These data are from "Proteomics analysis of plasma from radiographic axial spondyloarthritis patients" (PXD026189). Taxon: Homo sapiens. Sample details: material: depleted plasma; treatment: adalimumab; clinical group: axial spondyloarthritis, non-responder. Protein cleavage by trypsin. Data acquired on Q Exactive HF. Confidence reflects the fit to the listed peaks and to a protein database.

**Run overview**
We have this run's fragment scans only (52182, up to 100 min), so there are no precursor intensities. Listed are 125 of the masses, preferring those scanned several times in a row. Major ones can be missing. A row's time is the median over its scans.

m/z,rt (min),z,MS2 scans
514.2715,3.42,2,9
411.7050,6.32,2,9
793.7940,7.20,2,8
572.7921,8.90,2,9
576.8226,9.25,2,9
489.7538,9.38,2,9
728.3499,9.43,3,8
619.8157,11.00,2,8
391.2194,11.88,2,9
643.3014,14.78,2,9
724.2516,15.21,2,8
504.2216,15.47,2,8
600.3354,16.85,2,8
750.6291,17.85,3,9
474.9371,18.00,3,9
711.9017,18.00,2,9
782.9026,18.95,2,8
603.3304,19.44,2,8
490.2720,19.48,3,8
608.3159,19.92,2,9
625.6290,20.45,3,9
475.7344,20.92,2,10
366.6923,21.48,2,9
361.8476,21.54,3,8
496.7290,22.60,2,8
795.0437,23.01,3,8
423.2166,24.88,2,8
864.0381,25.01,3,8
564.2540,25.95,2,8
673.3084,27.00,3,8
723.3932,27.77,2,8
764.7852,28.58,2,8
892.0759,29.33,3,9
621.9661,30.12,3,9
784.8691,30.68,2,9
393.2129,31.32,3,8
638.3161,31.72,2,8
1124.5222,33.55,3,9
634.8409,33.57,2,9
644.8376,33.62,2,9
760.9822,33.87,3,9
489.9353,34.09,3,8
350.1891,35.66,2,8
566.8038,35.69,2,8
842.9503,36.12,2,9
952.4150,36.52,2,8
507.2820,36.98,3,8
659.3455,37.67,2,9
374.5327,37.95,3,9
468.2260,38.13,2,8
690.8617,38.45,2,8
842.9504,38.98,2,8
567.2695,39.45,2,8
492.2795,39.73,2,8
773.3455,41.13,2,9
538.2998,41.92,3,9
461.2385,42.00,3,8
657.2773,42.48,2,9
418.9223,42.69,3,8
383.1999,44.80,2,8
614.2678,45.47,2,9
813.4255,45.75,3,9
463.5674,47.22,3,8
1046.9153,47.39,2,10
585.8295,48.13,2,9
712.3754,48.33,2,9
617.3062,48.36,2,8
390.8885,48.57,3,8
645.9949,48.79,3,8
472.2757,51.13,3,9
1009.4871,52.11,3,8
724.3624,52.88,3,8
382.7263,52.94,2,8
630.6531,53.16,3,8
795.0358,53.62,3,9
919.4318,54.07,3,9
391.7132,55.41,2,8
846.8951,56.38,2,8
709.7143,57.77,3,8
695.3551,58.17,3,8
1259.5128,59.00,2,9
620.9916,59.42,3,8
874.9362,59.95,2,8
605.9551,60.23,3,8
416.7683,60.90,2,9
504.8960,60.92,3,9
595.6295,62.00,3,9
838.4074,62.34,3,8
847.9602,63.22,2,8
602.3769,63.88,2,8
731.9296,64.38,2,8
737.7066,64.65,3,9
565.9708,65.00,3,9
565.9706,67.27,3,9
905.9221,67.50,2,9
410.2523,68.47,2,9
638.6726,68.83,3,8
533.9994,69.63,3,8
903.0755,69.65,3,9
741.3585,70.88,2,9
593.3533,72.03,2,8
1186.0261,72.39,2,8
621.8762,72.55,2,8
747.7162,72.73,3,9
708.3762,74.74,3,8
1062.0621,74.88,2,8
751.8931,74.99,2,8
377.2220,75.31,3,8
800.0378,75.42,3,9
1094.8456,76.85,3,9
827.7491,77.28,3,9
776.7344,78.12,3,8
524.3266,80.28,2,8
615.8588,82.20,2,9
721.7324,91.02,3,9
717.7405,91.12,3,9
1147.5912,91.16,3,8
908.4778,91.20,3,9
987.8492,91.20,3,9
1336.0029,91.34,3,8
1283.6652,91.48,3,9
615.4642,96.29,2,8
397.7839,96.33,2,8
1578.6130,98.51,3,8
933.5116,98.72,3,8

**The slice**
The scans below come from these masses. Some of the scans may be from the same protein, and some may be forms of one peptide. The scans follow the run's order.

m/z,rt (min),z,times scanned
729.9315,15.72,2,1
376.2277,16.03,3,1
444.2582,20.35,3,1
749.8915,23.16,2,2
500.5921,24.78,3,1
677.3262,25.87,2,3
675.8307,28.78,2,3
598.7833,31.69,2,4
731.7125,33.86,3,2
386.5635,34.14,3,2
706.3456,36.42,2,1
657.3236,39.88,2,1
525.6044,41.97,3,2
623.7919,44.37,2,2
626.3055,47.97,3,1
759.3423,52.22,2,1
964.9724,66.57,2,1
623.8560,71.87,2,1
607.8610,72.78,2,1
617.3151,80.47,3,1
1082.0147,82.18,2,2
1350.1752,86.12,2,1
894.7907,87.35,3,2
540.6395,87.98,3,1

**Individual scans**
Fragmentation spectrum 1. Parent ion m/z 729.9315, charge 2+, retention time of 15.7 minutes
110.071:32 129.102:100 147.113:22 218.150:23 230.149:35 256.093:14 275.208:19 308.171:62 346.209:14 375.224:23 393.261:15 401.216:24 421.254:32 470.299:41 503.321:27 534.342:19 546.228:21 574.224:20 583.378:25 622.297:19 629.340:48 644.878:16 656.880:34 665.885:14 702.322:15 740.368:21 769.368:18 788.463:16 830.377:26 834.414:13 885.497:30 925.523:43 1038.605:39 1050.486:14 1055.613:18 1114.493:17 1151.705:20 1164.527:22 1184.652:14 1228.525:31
Fragment matches:
ion	m/z
imm(H)	110.071
y(1)-H2O	129.102
y(1)	147.113
y(2)	275.208
b(3)	308.171
a(4)	393.261
b(4)	421.254
b(5)	534.342
y(10)++	644.878
b(11)++	656.880
y(6)	788.463
y(7)	925.523
y(8)	1038.605
b(9)	1055.613
b(10)	1184.652
Putative peptide: LGHLLHIRDEKK
Match confidence: 0.99
Could also be: -
Source protein: Phosphatidylinositol-glycan-specific phospholipase D (GPLD1, P80108)
Looks chimeric with: GTDYHKQPWQAK/2 at m/z 729.86, with y(2) 218.150, y(3) 346.209, b(5) 574.224, y(5) 629.340, b(6) 702.322, b(7) 830.377, y(7) 885.497

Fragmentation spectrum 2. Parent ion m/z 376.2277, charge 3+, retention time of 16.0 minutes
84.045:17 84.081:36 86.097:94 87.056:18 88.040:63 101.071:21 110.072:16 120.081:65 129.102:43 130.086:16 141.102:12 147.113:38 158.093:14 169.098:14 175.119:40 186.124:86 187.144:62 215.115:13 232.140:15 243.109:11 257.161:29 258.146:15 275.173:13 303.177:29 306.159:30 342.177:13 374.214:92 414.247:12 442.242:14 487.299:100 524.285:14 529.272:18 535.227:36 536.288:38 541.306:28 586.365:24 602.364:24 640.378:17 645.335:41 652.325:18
Fragment matches:
ion	m/z
imm(Q-NH3)	84.045
imm(K-NH3)	84.081
imm(L/I)	86.097
imm(N)	87.056
imm(Q)	101.071
y(1)-NH3	158.093
y(1)	175.119
y(2)-NH3	215.115
y(2)	232.140
y(3)	303.177
int NQV	342.177
y(4)	374.214
a(4)	414.247
b(4)	442.242
y(5)	487.299
b(5)-NH3	524.285
b(5)	541.306
y(6)	586.365
b(6)	640.378
Putative peptide: AKNQVVIAAGR
Match confidence: 0.99
Could also be: -
Source protein: Phosphatidylinositol-glycan-specific phospholipase D (GPLD1, P80108)

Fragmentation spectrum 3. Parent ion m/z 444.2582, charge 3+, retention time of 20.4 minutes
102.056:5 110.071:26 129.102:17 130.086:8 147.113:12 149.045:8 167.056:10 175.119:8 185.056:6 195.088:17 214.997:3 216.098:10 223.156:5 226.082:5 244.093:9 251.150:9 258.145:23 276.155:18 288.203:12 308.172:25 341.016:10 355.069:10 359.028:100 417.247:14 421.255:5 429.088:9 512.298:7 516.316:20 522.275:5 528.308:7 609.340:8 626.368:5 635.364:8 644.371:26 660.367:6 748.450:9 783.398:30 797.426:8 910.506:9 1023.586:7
Compared with scan 1, the neutral mass is about 128.10 Da lighter. Shared peaks include scan 1's b(3), b(4) and y(1). Moved by the same mass: scan 1's y(6) to 660.367 (y(5) here), y(7) to 797.426 (y(6) here), y(8) to 910.506 (y(7) here).
Fragment matches:
ion	m/z
imm(E)	102.056
imm(H)	110.071
y(1)-H2O	129.102
y(1)-NH3	130.086
y(1)	147.113
y(2)-H2O	258.145
y(2)	276.155
b(3)	308.172
b(4)	421.255
y(8)++	512.298
int HIRD	522.275
b(9)++	528.308
y(10)++	609.340
y(5)	660.367
y(6)	797.426
y(7)	910.506
y(8)	1023.586
Putative peptide: LGHLLHIRDEK
Match confidence: 0.99
Could also be: -
Source protein: Phosphatidylinositol-glycan-specific phospholipase D (GPLD1, P80108)

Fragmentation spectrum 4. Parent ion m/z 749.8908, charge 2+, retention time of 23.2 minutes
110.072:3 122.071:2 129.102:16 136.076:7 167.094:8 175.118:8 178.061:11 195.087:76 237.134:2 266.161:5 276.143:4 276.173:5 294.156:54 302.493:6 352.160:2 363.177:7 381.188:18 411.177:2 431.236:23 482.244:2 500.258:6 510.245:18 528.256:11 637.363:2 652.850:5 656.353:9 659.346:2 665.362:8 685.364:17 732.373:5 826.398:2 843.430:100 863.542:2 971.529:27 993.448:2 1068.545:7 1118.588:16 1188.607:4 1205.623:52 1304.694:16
Fragment matches:
ion	m/z
imm(H)	110.072
a(2)	167.094
y(1)	175.118
b(2)	195.087
int HV	237.134
a(3)	266.161
b(3)-H2O	276.143
int FK	276.173
b(3)	294.156
b(4)-H2O	363.177
b(4)	381.188
y(3)	431.236
a(5)	500.258
b(5)-H2O	510.245
b(5)	528.256
y(11)++	652.850
b(6)	656.353
y(5)	659.346
y(7)-NH3	826.398
y(7)	843.430
y(8)	971.529
b(10)	1068.545
y(9)	1118.588
y(10)-NH3	1188.607
y(10)	1205.623
y(11)	1304.694
Putative peptide: GHVSFKPSLDQQR
Match confidence: 0.99
Could also be: -
Source protein: Inter-alpha-trypsin inhibitor heavy chain H3 (ITIH3, Q06033)

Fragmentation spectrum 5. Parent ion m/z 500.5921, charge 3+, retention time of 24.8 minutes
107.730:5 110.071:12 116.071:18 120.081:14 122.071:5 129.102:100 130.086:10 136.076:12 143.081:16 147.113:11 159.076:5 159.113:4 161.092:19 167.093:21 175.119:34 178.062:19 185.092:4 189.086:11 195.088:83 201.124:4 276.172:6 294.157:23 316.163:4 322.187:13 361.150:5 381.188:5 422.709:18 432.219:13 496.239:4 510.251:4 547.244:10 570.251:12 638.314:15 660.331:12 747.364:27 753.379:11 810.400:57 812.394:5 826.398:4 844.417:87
Relative to scan 4, the neutral mass is about 0.99 Da heavier. The peaks in common include scan 4's b(2), b(3), b(4) and y(1). Shifted by that mass: scan 4's y(3) to 432.219, y(5) to 660.331, y(7) to 844.417.
Fragment matches:
ion	m/z
imm(H)	110.071
imm(F)	120.081
a(2)	167.093
y(1)	175.119
int PS	185.092
b(2)	195.088
int SL	201.124
int FK	276.172
b(3)	294.157
b(4)	381.188
y(7)++	422.709
y(3)	432.219
b(5)-H2O	510.251
y(4)	547.244
y(5)	660.331
y(6)	747.364
y(7)-H2O	826.398
y(7)	844.417
Putative peptide: GHVSFKPSLDQQ(+0.98)R
Match confidence: 0.50
Could also be: GHVSFKPSLDQ(+0.98)QR (0.45)
Source protein: Inter-alpha-trypsin inhibitor heavy chain H3 (ITIH3, Q06033)

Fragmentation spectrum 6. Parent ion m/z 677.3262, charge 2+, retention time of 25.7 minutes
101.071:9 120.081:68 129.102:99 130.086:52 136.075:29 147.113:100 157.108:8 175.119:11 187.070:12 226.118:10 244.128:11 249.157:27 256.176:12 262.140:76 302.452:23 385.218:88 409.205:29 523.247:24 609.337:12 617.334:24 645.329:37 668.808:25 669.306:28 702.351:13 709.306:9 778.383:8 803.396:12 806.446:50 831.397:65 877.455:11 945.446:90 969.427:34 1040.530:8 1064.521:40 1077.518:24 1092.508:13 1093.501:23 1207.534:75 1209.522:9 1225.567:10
Fragment matches:
ion	m/z
imm(F)	120.081
y(1)-H2O	129.102
y(1)-NH3	130.086
imm(Y)	136.075
y(1)	147.113
int GE	187.070
y(2)-H2O	244.128
b(2)	256.176
y(2)	262.140
b(3)	385.218
y(3)	409.205
y(4)	523.247
a(5)	617.334
b(5)	645.329
p-NH3++	668.808
p-NH3++ 13C	669.306
b(6)	702.351
y(6)	709.306
a(7)	803.396
b(7)	831.397
b(8)	945.446
y(8)	969.427
b(9)	1092.508
b(10)	1207.534
Putative peptide: RVEPYGENFN(+0.98)K
Match confidence: 0.99
Could also be: -
Source protein: Apolipoprotein A-IV (APOA4, P06727)

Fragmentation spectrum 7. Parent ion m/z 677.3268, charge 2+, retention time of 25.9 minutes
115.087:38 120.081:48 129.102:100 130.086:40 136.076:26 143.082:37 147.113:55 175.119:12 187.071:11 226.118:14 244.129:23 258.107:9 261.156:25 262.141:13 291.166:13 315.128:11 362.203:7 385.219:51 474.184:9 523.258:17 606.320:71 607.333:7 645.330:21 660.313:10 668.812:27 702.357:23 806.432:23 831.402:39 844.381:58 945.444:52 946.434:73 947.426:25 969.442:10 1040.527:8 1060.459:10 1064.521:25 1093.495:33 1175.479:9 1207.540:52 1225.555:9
Same precursor as scan 6 and at about the same time. A modification may sit on another residue here, which would move the fragments between the two sites. Recurring here: that scan's b(3), b(5), b(6), b(7), b(10), y(1) and y(8).
Fragment matches:
ion	m/z
imm(F)	120.081
y(1)-H2O	129.102
y(1)-NH3	130.086
imm(Y)	136.076
y(1)	147.113
int GE	187.071
y(2)-NH3	244.129
y(2)	261.156
b(3)	385.219
b(5)	645.330
p-NH3++	668.812
b(6)	702.357
b(7)	831.402
b(8)	946.434
y(8)	969.442
b(9)	1093.495
b(10)	1207.540
Putative peptide: RVEPYGEN(+0.98)FNK
Match confidence: 0.60
Could also be: RVEPYGENFN(+0.98)K (0.25)
Source protein: Apolipoprotein A-IV (APOA4, P06727)

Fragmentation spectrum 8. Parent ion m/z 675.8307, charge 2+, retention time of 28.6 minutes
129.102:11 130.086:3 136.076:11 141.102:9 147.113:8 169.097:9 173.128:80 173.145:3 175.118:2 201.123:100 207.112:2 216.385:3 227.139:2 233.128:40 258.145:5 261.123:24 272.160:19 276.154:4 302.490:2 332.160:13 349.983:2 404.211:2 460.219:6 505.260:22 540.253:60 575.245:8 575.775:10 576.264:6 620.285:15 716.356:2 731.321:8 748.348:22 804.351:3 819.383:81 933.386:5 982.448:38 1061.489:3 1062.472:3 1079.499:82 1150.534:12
Fragment matches:
ion	m/z
y(1)-H2O	129.102
y(1)-NH3	130.086
imm(Y)	136.076
int AP-CO	141.102
y(1)	147.113
int AP	169.097
a(2)	173.128
b(2)	201.123
int PY-CO	233.128
y(2)-H2O	258.145
int PY	261.123
b(3)	272.160
y(2)	276.154
int APY	332.160
y(3)	404.211
int PYAQ	460.219
y(4)	505.260
y(9)++	540.253
int PYAQD	575.245
y(10)++	575.775
y(5)	620.285
y(6)-NH3	731.321
y(6)	748.348
y(7)	819.383
y(8)	982.448
y(9)-H2O	1061.489
y(9)-NH3	1062.472
y(9)	1079.499
y(10)	1150.534
Putative peptide: SLAPYAQDTQEK
Match confidence: 0.99
Could also be: -
Source protein: Apolipoprotein A-IV (APOA4, P06727)

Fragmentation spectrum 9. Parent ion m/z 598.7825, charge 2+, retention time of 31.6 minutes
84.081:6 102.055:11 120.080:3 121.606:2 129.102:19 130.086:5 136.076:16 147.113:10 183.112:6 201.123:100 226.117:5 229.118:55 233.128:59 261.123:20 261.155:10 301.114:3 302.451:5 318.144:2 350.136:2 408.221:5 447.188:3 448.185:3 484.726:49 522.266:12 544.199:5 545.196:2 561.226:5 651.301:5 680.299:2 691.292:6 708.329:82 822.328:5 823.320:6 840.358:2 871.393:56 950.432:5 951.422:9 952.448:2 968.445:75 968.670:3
Fragment matches:
ion	m/z
imm(K-NH3)	84.081
imm(E)	102.055
imm(F)	120.080
y(1)-H2O	129.102
y(1)-NH3	130.086
imm(Y)	136.076
y(1)	147.113
a(2)	201.123
b(2)	229.118
int PY-CO	233.128
int PY	261.123
y(2)	261.155
int GEN	301.114
int PYG	318.144
int YGE	350.136
y(3)	408.221
int EPYG	447.188
int GENF	448.185
y(8)++	484.726
y(4)	522.266
int PYGEN	561.226
y(6)	708.329
y(7)	871.393
y(8)-H2O	950.432
y(8)-NH3	951.422
y(8)	968.445
Putative peptide: VEPYGENFNK
Match confidence: 0.99
Could also be: -
Source protein: Apolipoprotein A-IV (APOA4, P06727)

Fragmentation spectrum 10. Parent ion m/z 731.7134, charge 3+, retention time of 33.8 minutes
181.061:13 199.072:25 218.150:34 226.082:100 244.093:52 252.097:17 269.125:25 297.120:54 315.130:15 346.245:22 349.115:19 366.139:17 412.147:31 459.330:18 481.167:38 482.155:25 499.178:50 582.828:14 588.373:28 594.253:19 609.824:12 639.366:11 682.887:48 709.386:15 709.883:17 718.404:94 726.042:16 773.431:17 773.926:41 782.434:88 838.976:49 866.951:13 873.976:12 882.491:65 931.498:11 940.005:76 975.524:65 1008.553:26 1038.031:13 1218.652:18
Fragment matches:
ion	m/z
y(2)	218.150
b(2)-H2O	226.082
b(2)	244.093
b(3)-H2O	297.120
b(3)	315.130
y(3)	346.245
b(4)-H2O	412.147
y(4)	459.330
b(5)-H2O	499.178
y(10)++	582.828
y(5)	588.373
y(11)++	639.366
y(12)++	682.887
y(13)++	718.404
p-NH3+++	726.042
y(14)-H2O++	773.431
y(14)-NH3++	773.926
y(14)++	782.434
y(15)++	838.976
y(16)-NH3++	873.976
y(16)++	882.491
y(17)-NH3++	931.498
y(17)++	940.005
y(18)++	975.524
y(9)	1008.553
Putative peptide: ENADSLQASLRPHADELKAK
Match confidence: 0.99
Could also be: -
Source protein: Apolipoprotein A-IV (APOA4, P06727)

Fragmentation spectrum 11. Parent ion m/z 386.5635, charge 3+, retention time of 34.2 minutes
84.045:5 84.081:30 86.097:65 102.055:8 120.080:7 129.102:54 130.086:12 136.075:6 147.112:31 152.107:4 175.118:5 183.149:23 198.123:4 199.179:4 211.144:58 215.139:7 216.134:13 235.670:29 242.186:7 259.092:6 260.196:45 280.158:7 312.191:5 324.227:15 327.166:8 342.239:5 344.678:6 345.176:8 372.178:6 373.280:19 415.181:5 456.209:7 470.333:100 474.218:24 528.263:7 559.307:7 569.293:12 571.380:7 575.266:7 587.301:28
Fragment matches:
ion	m/z
imm(E-H2O)	84.045
imm(K-NH3)	84.081
imm(L/I)	86.097
imm(E)	102.055
y(1)-H2O	129.102
y(1)-NH3	130.086
y(1)	147.112
int PL-CO	183.149
b(2)-H2O	198.123
int PL	211.144
int LT	215.139
b(2)	216.134
y(4)++	235.670
y(2)-H2O	242.186
int EQ(+0.98)	259.092
y(2)	260.196
int LTP	312.191
int PLI	324.227
b(3)-H2O	327.166
b(6)++	344.678
b(3)	345.176
int EQ(+0.98)L	372.178
y(3)	373.280
b(4)-H2O	456.209
y(4)	470.333
b(4)	474.218
a(5)	559.307
b(5)-H2O	569.293
y(5)	571.380
b(5)	587.301
Putative peptide: SKEQ(+0.98)LTPLIK
Match confidence: 0.99
Could also be: -
Source protein: Apolipoprotein A-II (APOA2, P02652)

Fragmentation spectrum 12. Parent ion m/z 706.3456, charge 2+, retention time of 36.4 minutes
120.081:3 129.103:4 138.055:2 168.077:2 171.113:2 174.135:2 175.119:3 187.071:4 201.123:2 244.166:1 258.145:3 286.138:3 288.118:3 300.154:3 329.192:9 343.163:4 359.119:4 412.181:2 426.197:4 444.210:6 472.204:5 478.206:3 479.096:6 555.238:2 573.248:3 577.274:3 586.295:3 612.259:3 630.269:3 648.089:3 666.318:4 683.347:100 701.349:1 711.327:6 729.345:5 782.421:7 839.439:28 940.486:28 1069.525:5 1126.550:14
Fragment matches:
ion	m/z
int IG	171.113
y(1)	175.119
int GE	187.071
a(3)	258.145
b(3)	286.138
int GET	288.118
int IGE	300.154
y(3)	329.192
b(4)	343.163
int PGAEG	412.181
a(5)	444.210
b(5)	472.204
b(6)-H2O	555.238
b(6)	573.248
y(6)	586.295
b(7)-H2O	612.259
b(7)	630.269
y(7)-NH3	666.318
y(7)	683.347
a(8)	701.349
b(8)-H2O	711.327
b(8)	729.345
y(8)	782.421
y(9)	839.439
y(10)	940.486
y(11)	1069.525
y(12)	1126.550
Putative peptide: GDIGETGVPGAEGPR
Match confidence: 0.99
Could also be: -
Source protein: Adiponectin (ADIPOQ, Q15848)

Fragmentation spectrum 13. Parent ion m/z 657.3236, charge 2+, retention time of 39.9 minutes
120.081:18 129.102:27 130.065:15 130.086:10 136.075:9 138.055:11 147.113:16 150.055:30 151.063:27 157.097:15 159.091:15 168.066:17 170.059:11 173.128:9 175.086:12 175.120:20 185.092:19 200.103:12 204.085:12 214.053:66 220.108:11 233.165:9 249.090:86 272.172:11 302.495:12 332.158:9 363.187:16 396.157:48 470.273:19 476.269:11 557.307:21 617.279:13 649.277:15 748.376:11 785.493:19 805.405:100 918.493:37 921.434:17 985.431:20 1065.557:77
Fragment matches:
ion	m/z
imm(F)	120.081
y(1)-H2O	129.102
y(1)-NH3	130.086
y(1)	147.113
b(2)-CH4SO	185.092
b(2)	249.090
b(3)-CH4SO	332.158
y(3)	363.187
b(3)	396.157
y(4)	476.269
y(7)	748.376
y(8)	805.405
y(9)	918.493
y(10)	1065.557
Putative peptide: TM(+15.99)FIGGSQLSQ(+0.98)K
Match confidence: 0.98
Could also be: -
Source protein: Phosphatidylinositol-glycan-specific phospholipase D (GPLD1, P80108)

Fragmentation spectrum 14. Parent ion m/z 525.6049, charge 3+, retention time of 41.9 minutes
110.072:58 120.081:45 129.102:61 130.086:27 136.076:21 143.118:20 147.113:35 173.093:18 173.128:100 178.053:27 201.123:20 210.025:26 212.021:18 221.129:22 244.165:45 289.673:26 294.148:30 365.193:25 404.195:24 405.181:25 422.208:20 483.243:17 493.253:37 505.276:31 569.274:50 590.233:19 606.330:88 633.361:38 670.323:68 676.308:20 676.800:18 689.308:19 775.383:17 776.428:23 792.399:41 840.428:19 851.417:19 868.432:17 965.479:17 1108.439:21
Fragment matches:
ion	m/z
imm(H)	110.072
imm(F)	120.081
y(1)-H2O	129.102
y(1)-NH3	130.086
y(1)	147.113
y(2)	294.148
b(3)	365.193
y(3)-H2O	404.195
y(3)-NH3	405.181
y(3)	422.208
b(4)	493.253
y(4)-CH4SO	505.276
y(4)	569.274
b(5)	606.330
y(5)	670.323
y(7)-CH4SO	776.428
b(7)	792.399
y(7)	840.428
Putative peptide: LNHQLEGLTFQM(+15.99)K
Match confidence: 0.99
Could also be: -
Source protein: Apolipoprotein A-IV (APOA4, P06727)

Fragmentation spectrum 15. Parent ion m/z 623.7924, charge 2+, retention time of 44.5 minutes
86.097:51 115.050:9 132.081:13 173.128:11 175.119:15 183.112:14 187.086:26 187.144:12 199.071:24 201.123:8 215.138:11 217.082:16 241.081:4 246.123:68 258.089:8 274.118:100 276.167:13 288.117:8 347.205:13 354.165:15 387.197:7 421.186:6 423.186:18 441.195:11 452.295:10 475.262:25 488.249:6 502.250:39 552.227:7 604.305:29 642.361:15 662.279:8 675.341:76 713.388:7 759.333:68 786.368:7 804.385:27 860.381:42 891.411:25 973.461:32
Fragment matches:
ion	m/z
imm(L/I)	86.097
int IT-CO	187.144
int IT	215.138
a(2)	246.123
int PC(+57.02)	258.089
b(2)	274.118
b(3)	387.197
b(4)	488.249
y(4)	502.250
y(5)	662.279
y(6)	759.333
y(7)	860.381
y(8)	973.461
Putative peptide: SWITPC(+57.02)PEEK
Match confidence: 0.99
Could also be: -
Source protein: Phosphatidylinositol-glycan-specific phospholipase D (GPLD1, P80108)

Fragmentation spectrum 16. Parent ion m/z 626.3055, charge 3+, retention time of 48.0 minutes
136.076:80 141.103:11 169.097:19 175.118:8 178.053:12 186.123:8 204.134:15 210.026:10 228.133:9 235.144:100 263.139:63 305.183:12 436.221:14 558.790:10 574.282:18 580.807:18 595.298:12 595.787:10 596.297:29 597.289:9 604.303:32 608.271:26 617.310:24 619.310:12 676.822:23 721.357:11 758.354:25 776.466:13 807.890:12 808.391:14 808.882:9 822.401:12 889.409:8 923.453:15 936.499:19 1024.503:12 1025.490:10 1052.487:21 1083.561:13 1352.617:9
Fragment matches:
ion	m/z
imm(Y)	136.076
y(2)-H2O	186.123
y(2)	204.134
a(2)	235.144
b(2)	263.139
y(3)	305.183
y(4)	436.221
y(6)	608.271
y(12)++	619.310
y(13)++	676.822
y(7)	721.357
y(14)++	758.354
y(15)++	807.890
b(7)-NH3	808.391
y(8)	822.401
y(16)++	889.409
y(9)	923.453
y(10)	1052.487
y(13)	1352.617
Putative peptide: VYVYN(+0.98)GKETTLGDMTGK
Match confidence: 0.99
Could also be: -
Source protein: Phosphatidylinositol-glycan-specific phospholipase D (GPLD1, P80108)

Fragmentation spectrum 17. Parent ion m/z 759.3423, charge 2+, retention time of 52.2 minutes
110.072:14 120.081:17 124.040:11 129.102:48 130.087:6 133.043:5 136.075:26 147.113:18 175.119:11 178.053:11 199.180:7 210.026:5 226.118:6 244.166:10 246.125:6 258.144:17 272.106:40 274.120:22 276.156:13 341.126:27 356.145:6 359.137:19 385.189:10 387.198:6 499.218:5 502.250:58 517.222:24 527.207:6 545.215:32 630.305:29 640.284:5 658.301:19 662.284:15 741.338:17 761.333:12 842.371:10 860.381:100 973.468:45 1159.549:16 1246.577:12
Relative to scan 15, this peptide measures about 271.10 Da heavier. Recurring here: that scan's y(4), y(5), y(7) and y(8). Shifted by that mass: that scan's b(2) to 545.215 (b(4) here), b(3) to 658.301 (b(5) here).
Fragment matches:
ion	m/z
y(1)-H2O	129.102
y(1)-NH3	130.087
imm(C(cam))	133.043
y(1)	147.113
int SW-CO	246.125
y(2)-H2O	258.144
b(2)	272.106
int SW	274.120
y(2)	276.156
b(3)-H2O	341.126
int PEE	356.145
b(3)	359.137
y(4)	502.250
a(4)	517.222
b(4)-H2O	527.207
b(4)	545.215
a(5)	630.305
b(5)-H2O	640.284
b(5)	658.301
y(5)	662.284
b(6)-H2O	741.338
y(7)-H2O	842.371
y(7)	860.381
y(8)	973.468
y(9)	1159.549
y(10)	1246.577
Putative peptide: C(+39.99)KSWITPC(+57.02)PEEK
Match confidence: 0.75
Could also be: -
Source protein: Phosphatidylinositol-glycan-specific phospholipase D (GPLD1, P80108), if the peptide is right

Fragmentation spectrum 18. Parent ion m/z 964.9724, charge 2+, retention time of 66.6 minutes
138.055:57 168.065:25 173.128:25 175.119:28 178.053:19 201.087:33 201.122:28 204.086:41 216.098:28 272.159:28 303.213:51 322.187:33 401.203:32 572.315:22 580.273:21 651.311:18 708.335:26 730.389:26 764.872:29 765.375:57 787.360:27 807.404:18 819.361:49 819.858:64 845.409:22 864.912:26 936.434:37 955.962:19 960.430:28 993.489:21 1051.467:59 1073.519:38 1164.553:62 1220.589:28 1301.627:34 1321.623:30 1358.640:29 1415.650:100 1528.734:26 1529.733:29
Fragment matches:
ion	m/z
a(2)	173.128
y(1)	175.119
int AE	201.087
b(2)	201.122
b(3)	272.159
y(2)	322.187
b(4)	401.203
y(4)	580.273
y(10)++	651.311
y(12)++	708.335
y(13)++	764.872
y(6)	807.404
y(15)++	864.912
y(7)	936.434
p-H2O++	955.962
b(10)	993.489
y(8)	1051.467
y(9)	1164.553
y(10)	1301.627
y(11)	1358.640
y(12)	1415.650
y(13)	1528.734
y(13) 13C	1529.733
Putative peptide: SLAELGGHLDQ(+0.98)QVEEFR
Match confidence: 0.90
Could also be: SLAELGGHLDQQ(+0.98)VEEFR (0.05)
Source protein: Apolipoprotein A-IV (APOA4, P06727)

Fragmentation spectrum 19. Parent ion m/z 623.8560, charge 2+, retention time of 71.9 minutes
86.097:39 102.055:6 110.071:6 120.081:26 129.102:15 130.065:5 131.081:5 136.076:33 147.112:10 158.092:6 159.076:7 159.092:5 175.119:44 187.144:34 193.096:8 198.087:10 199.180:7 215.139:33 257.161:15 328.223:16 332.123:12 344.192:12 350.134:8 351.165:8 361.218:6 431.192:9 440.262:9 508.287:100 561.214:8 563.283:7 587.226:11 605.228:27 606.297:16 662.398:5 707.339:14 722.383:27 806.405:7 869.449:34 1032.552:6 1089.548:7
Fragment matches:
ion	m/z
imm(L/I)	86.097
y(1)-H2O	129.102
y(1)	147.112
imm(W)	159.092
a(2)	187.144
b(2)	215.139
b(3)	328.223
y(4)	563.283
y(6)	707.339
y(7)	806.405
Putative peptide: TLLLVGSPTW(+31.99)K
Match confidence: 0.85
Could also be: -
Source protein: Phosphatidylinositol-glycan-specific phospholipase D (GPLD1, P80108)

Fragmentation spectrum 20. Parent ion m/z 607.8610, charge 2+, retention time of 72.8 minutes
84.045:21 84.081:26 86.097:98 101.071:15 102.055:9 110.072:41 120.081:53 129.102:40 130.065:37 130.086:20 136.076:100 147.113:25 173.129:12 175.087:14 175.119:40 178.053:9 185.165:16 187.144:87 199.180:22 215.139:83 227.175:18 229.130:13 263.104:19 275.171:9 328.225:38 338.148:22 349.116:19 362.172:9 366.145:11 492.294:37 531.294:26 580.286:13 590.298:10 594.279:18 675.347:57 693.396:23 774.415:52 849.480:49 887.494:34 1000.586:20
Against scan 19, this peptide measures about 31.99 Da lighter. Recurring here: that scan's b(2), b(3) and y(1). Shifted by that mass: scan 19's y(4) to 531.294, y(6) to 675.347, y(7) to 774.415.
Fragment matches:
ion	m/z
imm(K-NH3)	84.081
imm(L/I)	86.097
y(1)-H2O	129.102
y(1)-NH3	130.086
y(1)	147.113
a(2)	187.144
int LL-CO	199.180
b(2)	215.139
int LL	227.175
b(3)	328.225
y(4)	531.294
y(6)	675.347
y(7)	774.415
y(8)	887.494
y(9)	1000.586
Putative peptide: TLLLVGSPTWK
Match confidence: 0.99
Could also be: -
Source protein: Phosphatidylinositol-glycan-specific phospholipase D (GPLD1, P80108)

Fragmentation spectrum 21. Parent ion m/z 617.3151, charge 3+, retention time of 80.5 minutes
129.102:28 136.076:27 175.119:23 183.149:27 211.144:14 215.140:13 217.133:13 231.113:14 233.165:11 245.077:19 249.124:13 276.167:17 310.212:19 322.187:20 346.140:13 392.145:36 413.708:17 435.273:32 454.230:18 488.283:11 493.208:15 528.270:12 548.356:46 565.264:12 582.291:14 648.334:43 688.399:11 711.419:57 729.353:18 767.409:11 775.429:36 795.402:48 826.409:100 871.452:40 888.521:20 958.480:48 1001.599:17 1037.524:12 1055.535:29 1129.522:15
Fragment matches:
ion	m/z
imm(Y)	136.076
y(1)	175.119
b(2)	276.167
y(2)	322.187
y(3)	435.273
y(8)++	528.270
y(4)	548.356
b(6)	648.334
y(5)	711.419
a(7)	767.409
b(7)	795.402
y(6)	871.452
y(7)	958.480
y(8)-H2O	1037.524
y(8)	1055.535
Putative peptide: KFGVTDFPSC(+57.02)YLLFR
Match confidence: 0.99
Could also be: -
Source protein: Sulfhydryl oxidase 1 (QSOX1, O00391)

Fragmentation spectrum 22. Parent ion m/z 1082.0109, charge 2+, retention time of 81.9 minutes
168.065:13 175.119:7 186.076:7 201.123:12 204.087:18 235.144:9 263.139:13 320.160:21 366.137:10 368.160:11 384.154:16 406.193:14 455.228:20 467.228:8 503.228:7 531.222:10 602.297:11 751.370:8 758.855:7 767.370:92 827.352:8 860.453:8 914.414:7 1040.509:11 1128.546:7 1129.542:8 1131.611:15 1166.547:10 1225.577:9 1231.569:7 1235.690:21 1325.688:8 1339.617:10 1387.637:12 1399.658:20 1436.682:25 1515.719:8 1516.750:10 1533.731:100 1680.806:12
Fragment matches:
ion	m/z
int IS	201.123
a(2)	235.144
b(2)	263.139
b(3)	320.160
int GYF	368.160
int YGY	384.154
y(4)	406.193
int YGYF	531.222
y(14)-NH3++	758.855
y(14)++	767.370
y(9)	1040.509
y(11)	1225.577
y(12)	1339.617
y(13)	1436.682
y(14)-H2O	1515.719
y(14)	1533.731
y(15)	1680.806
Putative peptide: VYGYFPPNGQSWFTISGDK
Match confidence: 0.99
Could also be: -
Source protein: Phosphatidylinositol-glycan-specific phospholipase D (GPLD1, P80108)

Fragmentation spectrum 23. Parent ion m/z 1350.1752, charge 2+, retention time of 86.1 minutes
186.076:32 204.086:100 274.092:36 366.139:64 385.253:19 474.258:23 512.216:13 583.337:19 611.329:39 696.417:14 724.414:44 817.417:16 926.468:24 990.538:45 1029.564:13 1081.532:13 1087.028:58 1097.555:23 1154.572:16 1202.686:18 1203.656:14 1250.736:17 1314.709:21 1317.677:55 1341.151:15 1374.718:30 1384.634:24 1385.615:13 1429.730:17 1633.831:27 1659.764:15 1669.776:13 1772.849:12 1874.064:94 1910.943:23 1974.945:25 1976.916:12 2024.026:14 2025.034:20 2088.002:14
Fragment matches:
ion	m/z
y(3)	385.253
a(6)	583.337
b(6)	611.329
a(7)	696.417
b(7)	724.414
b(9)	926.468
y(9)	1029.564
b(11)	1154.572
y(12)	1314.709
p-NH3++	1341.151
b(13)	1384.634
y(13)	1429.730
y(15)	1659.764
b(16)	1669.776
y(16)	1772.849
y(18)	1974.945
y(19)	2088.002
Putative peptide: FGGVLHLSDLDDDGLDEIIM(+15.99)AAPLR picked at isotope +1
Match confidence: 0.90
Could also be: -
Source protein: Phosphatidylinositol-glycan-specific phospholipase D (GPLD1, P80108)

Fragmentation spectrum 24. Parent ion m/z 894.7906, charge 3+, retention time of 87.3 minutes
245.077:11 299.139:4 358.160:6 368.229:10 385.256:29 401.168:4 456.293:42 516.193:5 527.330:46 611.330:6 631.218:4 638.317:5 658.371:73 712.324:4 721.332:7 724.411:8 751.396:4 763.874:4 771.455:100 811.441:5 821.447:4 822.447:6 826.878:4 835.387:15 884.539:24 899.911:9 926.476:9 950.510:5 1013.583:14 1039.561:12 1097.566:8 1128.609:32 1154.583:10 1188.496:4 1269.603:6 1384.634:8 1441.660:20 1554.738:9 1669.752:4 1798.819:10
Fragment matches:
ion	m/z
int DE	245.077
int LDE	358.160
y(3)-NH3	368.229
y(3)	385.256
int DDGL	401.168
y(4)	456.293
y(5)	527.330
b(6)	611.330
y(6)	658.371
b(14)-H2O++	712.324
b(14)++	721.332
b(7)	724.411
y(7)	771.455
b(8)	811.441
b(16)++	835.387
y(8)	884.539
b(17)++	899.911
b(9)	926.476
y(9)	1013.583
b(10)	1039.561
y(10)	1128.609
b(11)	1154.583
b(12)	1269.603
b(13)	1384.634
b(14)	1441.660
b(15)	1554.738
b(16)	1669.752
b(17)	1798.819
Putative peptide: FGGVLHLSDLDDDGLDEIIMAAPLR
Match confidence: 0.99
Could also be: -
Source protein: Phosphatidylinositol-glycan-specific phospholipase D (GPLD1, P80108)

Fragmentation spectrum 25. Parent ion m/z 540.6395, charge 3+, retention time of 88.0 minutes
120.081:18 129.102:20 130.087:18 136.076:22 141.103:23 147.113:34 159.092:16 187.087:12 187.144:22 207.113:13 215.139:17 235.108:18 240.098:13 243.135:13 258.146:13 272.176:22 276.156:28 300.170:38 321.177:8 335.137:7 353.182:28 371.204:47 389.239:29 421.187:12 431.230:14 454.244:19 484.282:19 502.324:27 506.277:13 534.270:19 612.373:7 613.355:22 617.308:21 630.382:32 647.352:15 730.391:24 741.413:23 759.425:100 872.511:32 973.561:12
Fragment matches:
ion	m/z
y(1)-H2O	129.102
y(1)-NH3	130.087
imm(Y)	136.076
y(1)	147.113
imm(W)	159.092
int LT-CO	187.144
int AY-CO	207.113
int LT	215.139
int AY	235.108
int IE	243.135
y(2)-H2O	258.146
a(2)	272.176
y(2)	276.156
b(2)	300.170
b(3)	371.204
y(3)	389.239
int WAY	421.187
y(4)	502.324
a(4)	506.277
b(4)	534.270
y(5)-H2O	612.373
y(5)-NH3	613.355
y(5)	630.382
b(5)	647.352
b(6)-H2O	730.391
y(6)-H2O	741.413
y(6)	759.425
y(7)	872.511
y(8)	973.561
Putative peptide: LWAYLTIEQLLEK
Match confidence: 0.99
Could also be: -
Source protein: Inter-alpha-trypsin inhibitor heavy chain H3 (ITIH3, Q06033)

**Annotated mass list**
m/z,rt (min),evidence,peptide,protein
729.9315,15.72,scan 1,LGHLLHIRDEKK,GPLD1
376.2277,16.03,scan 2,AKNQVVIAAGR,GPLD1
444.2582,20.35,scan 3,LGHLLHIRDEK,GPLD1
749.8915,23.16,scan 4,GHVSFKPSLDQQR,ITIH3
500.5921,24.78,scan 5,GHVSFKPSLDQQ(+0.98)R (site uncertain),ITIH3
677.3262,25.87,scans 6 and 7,RVEPYGENFN(+0.98)K,APOA4
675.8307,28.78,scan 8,SLAPYAQDTQEK,APOA4
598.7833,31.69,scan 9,VEPYGENFNK,APOA4
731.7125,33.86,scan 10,ENADSLQASLRPHADELKAK,APOA4
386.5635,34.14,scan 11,SKEQ(+0.98)LTPLIK,APOA2
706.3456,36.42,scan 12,GDIGETGVPGAEGPR,ADIPOQ
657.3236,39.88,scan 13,TM(+15.99)FIGGSQLSQ(+0.98)K,GPLD1
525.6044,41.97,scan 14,LNHQLEGLTFQM(+15.99)K,APOA4
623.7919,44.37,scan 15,SWITPC(+57.02)PEEK,GPLD1
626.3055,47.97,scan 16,VYVYN(+0.98)GKETTLGDMTGK,GPLD1
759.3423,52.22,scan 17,C(+39.99)KSWITPC(+57.02)PEEK (uncertain),"GPLD1, if the peptide is right"
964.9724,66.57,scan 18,SLAELGGHLDQ(+0.98)QVEEFR (site uncertain),APOA4
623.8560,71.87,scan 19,TLLLVGSPTW(+31.99)K,GPLD1
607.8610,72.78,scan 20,TLLLVGSPTWK,GPLD1
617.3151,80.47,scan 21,KFGVTDFPSC(+57.02)YLLFR,QSOX1
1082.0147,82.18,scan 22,VYGYFPPNGQSWFTISGDK,GPLD1
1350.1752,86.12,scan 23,FGGVLHLSDLDDDGLDEIIM(+15.99)AAPLR picked at isotope +1,GPLD1
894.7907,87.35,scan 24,FGGVLHLSDLDDDGLDEIIMAAPLR,GPLD1
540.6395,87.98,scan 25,LWAYLTIEQLLEK,ITIH3

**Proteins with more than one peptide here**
- Scans 1, 2, 3, 13, 15, 16, 19, 20, 22, 23 and 24: 9 peptides of Phosphatidylinositol-glycan-specific phospholipase D (GPLD1, P80108). These scans cover residues 352-363, 593-603, 608-619, 624-642, 718-742, 758-774, 777-786 and 811-821 of its 840 residues. Scan 17 may belong here too.
- Scans 4, 5 and 25: 2 peptides of Inter-alpha-trypsin inhibitor heavy chain H3 (ITIH3, Q06033). These scans cover residues 222-234 and 557-569 of its 890 residues.
- Scans 6, 7, 8, 9, 10, 14 and 18: 6 peptides of Apolipoprotein A-IV (APOA4, P06727). These scans cover residues 170-189, 222-246, 288-304 and 306-316 of its 396 residues.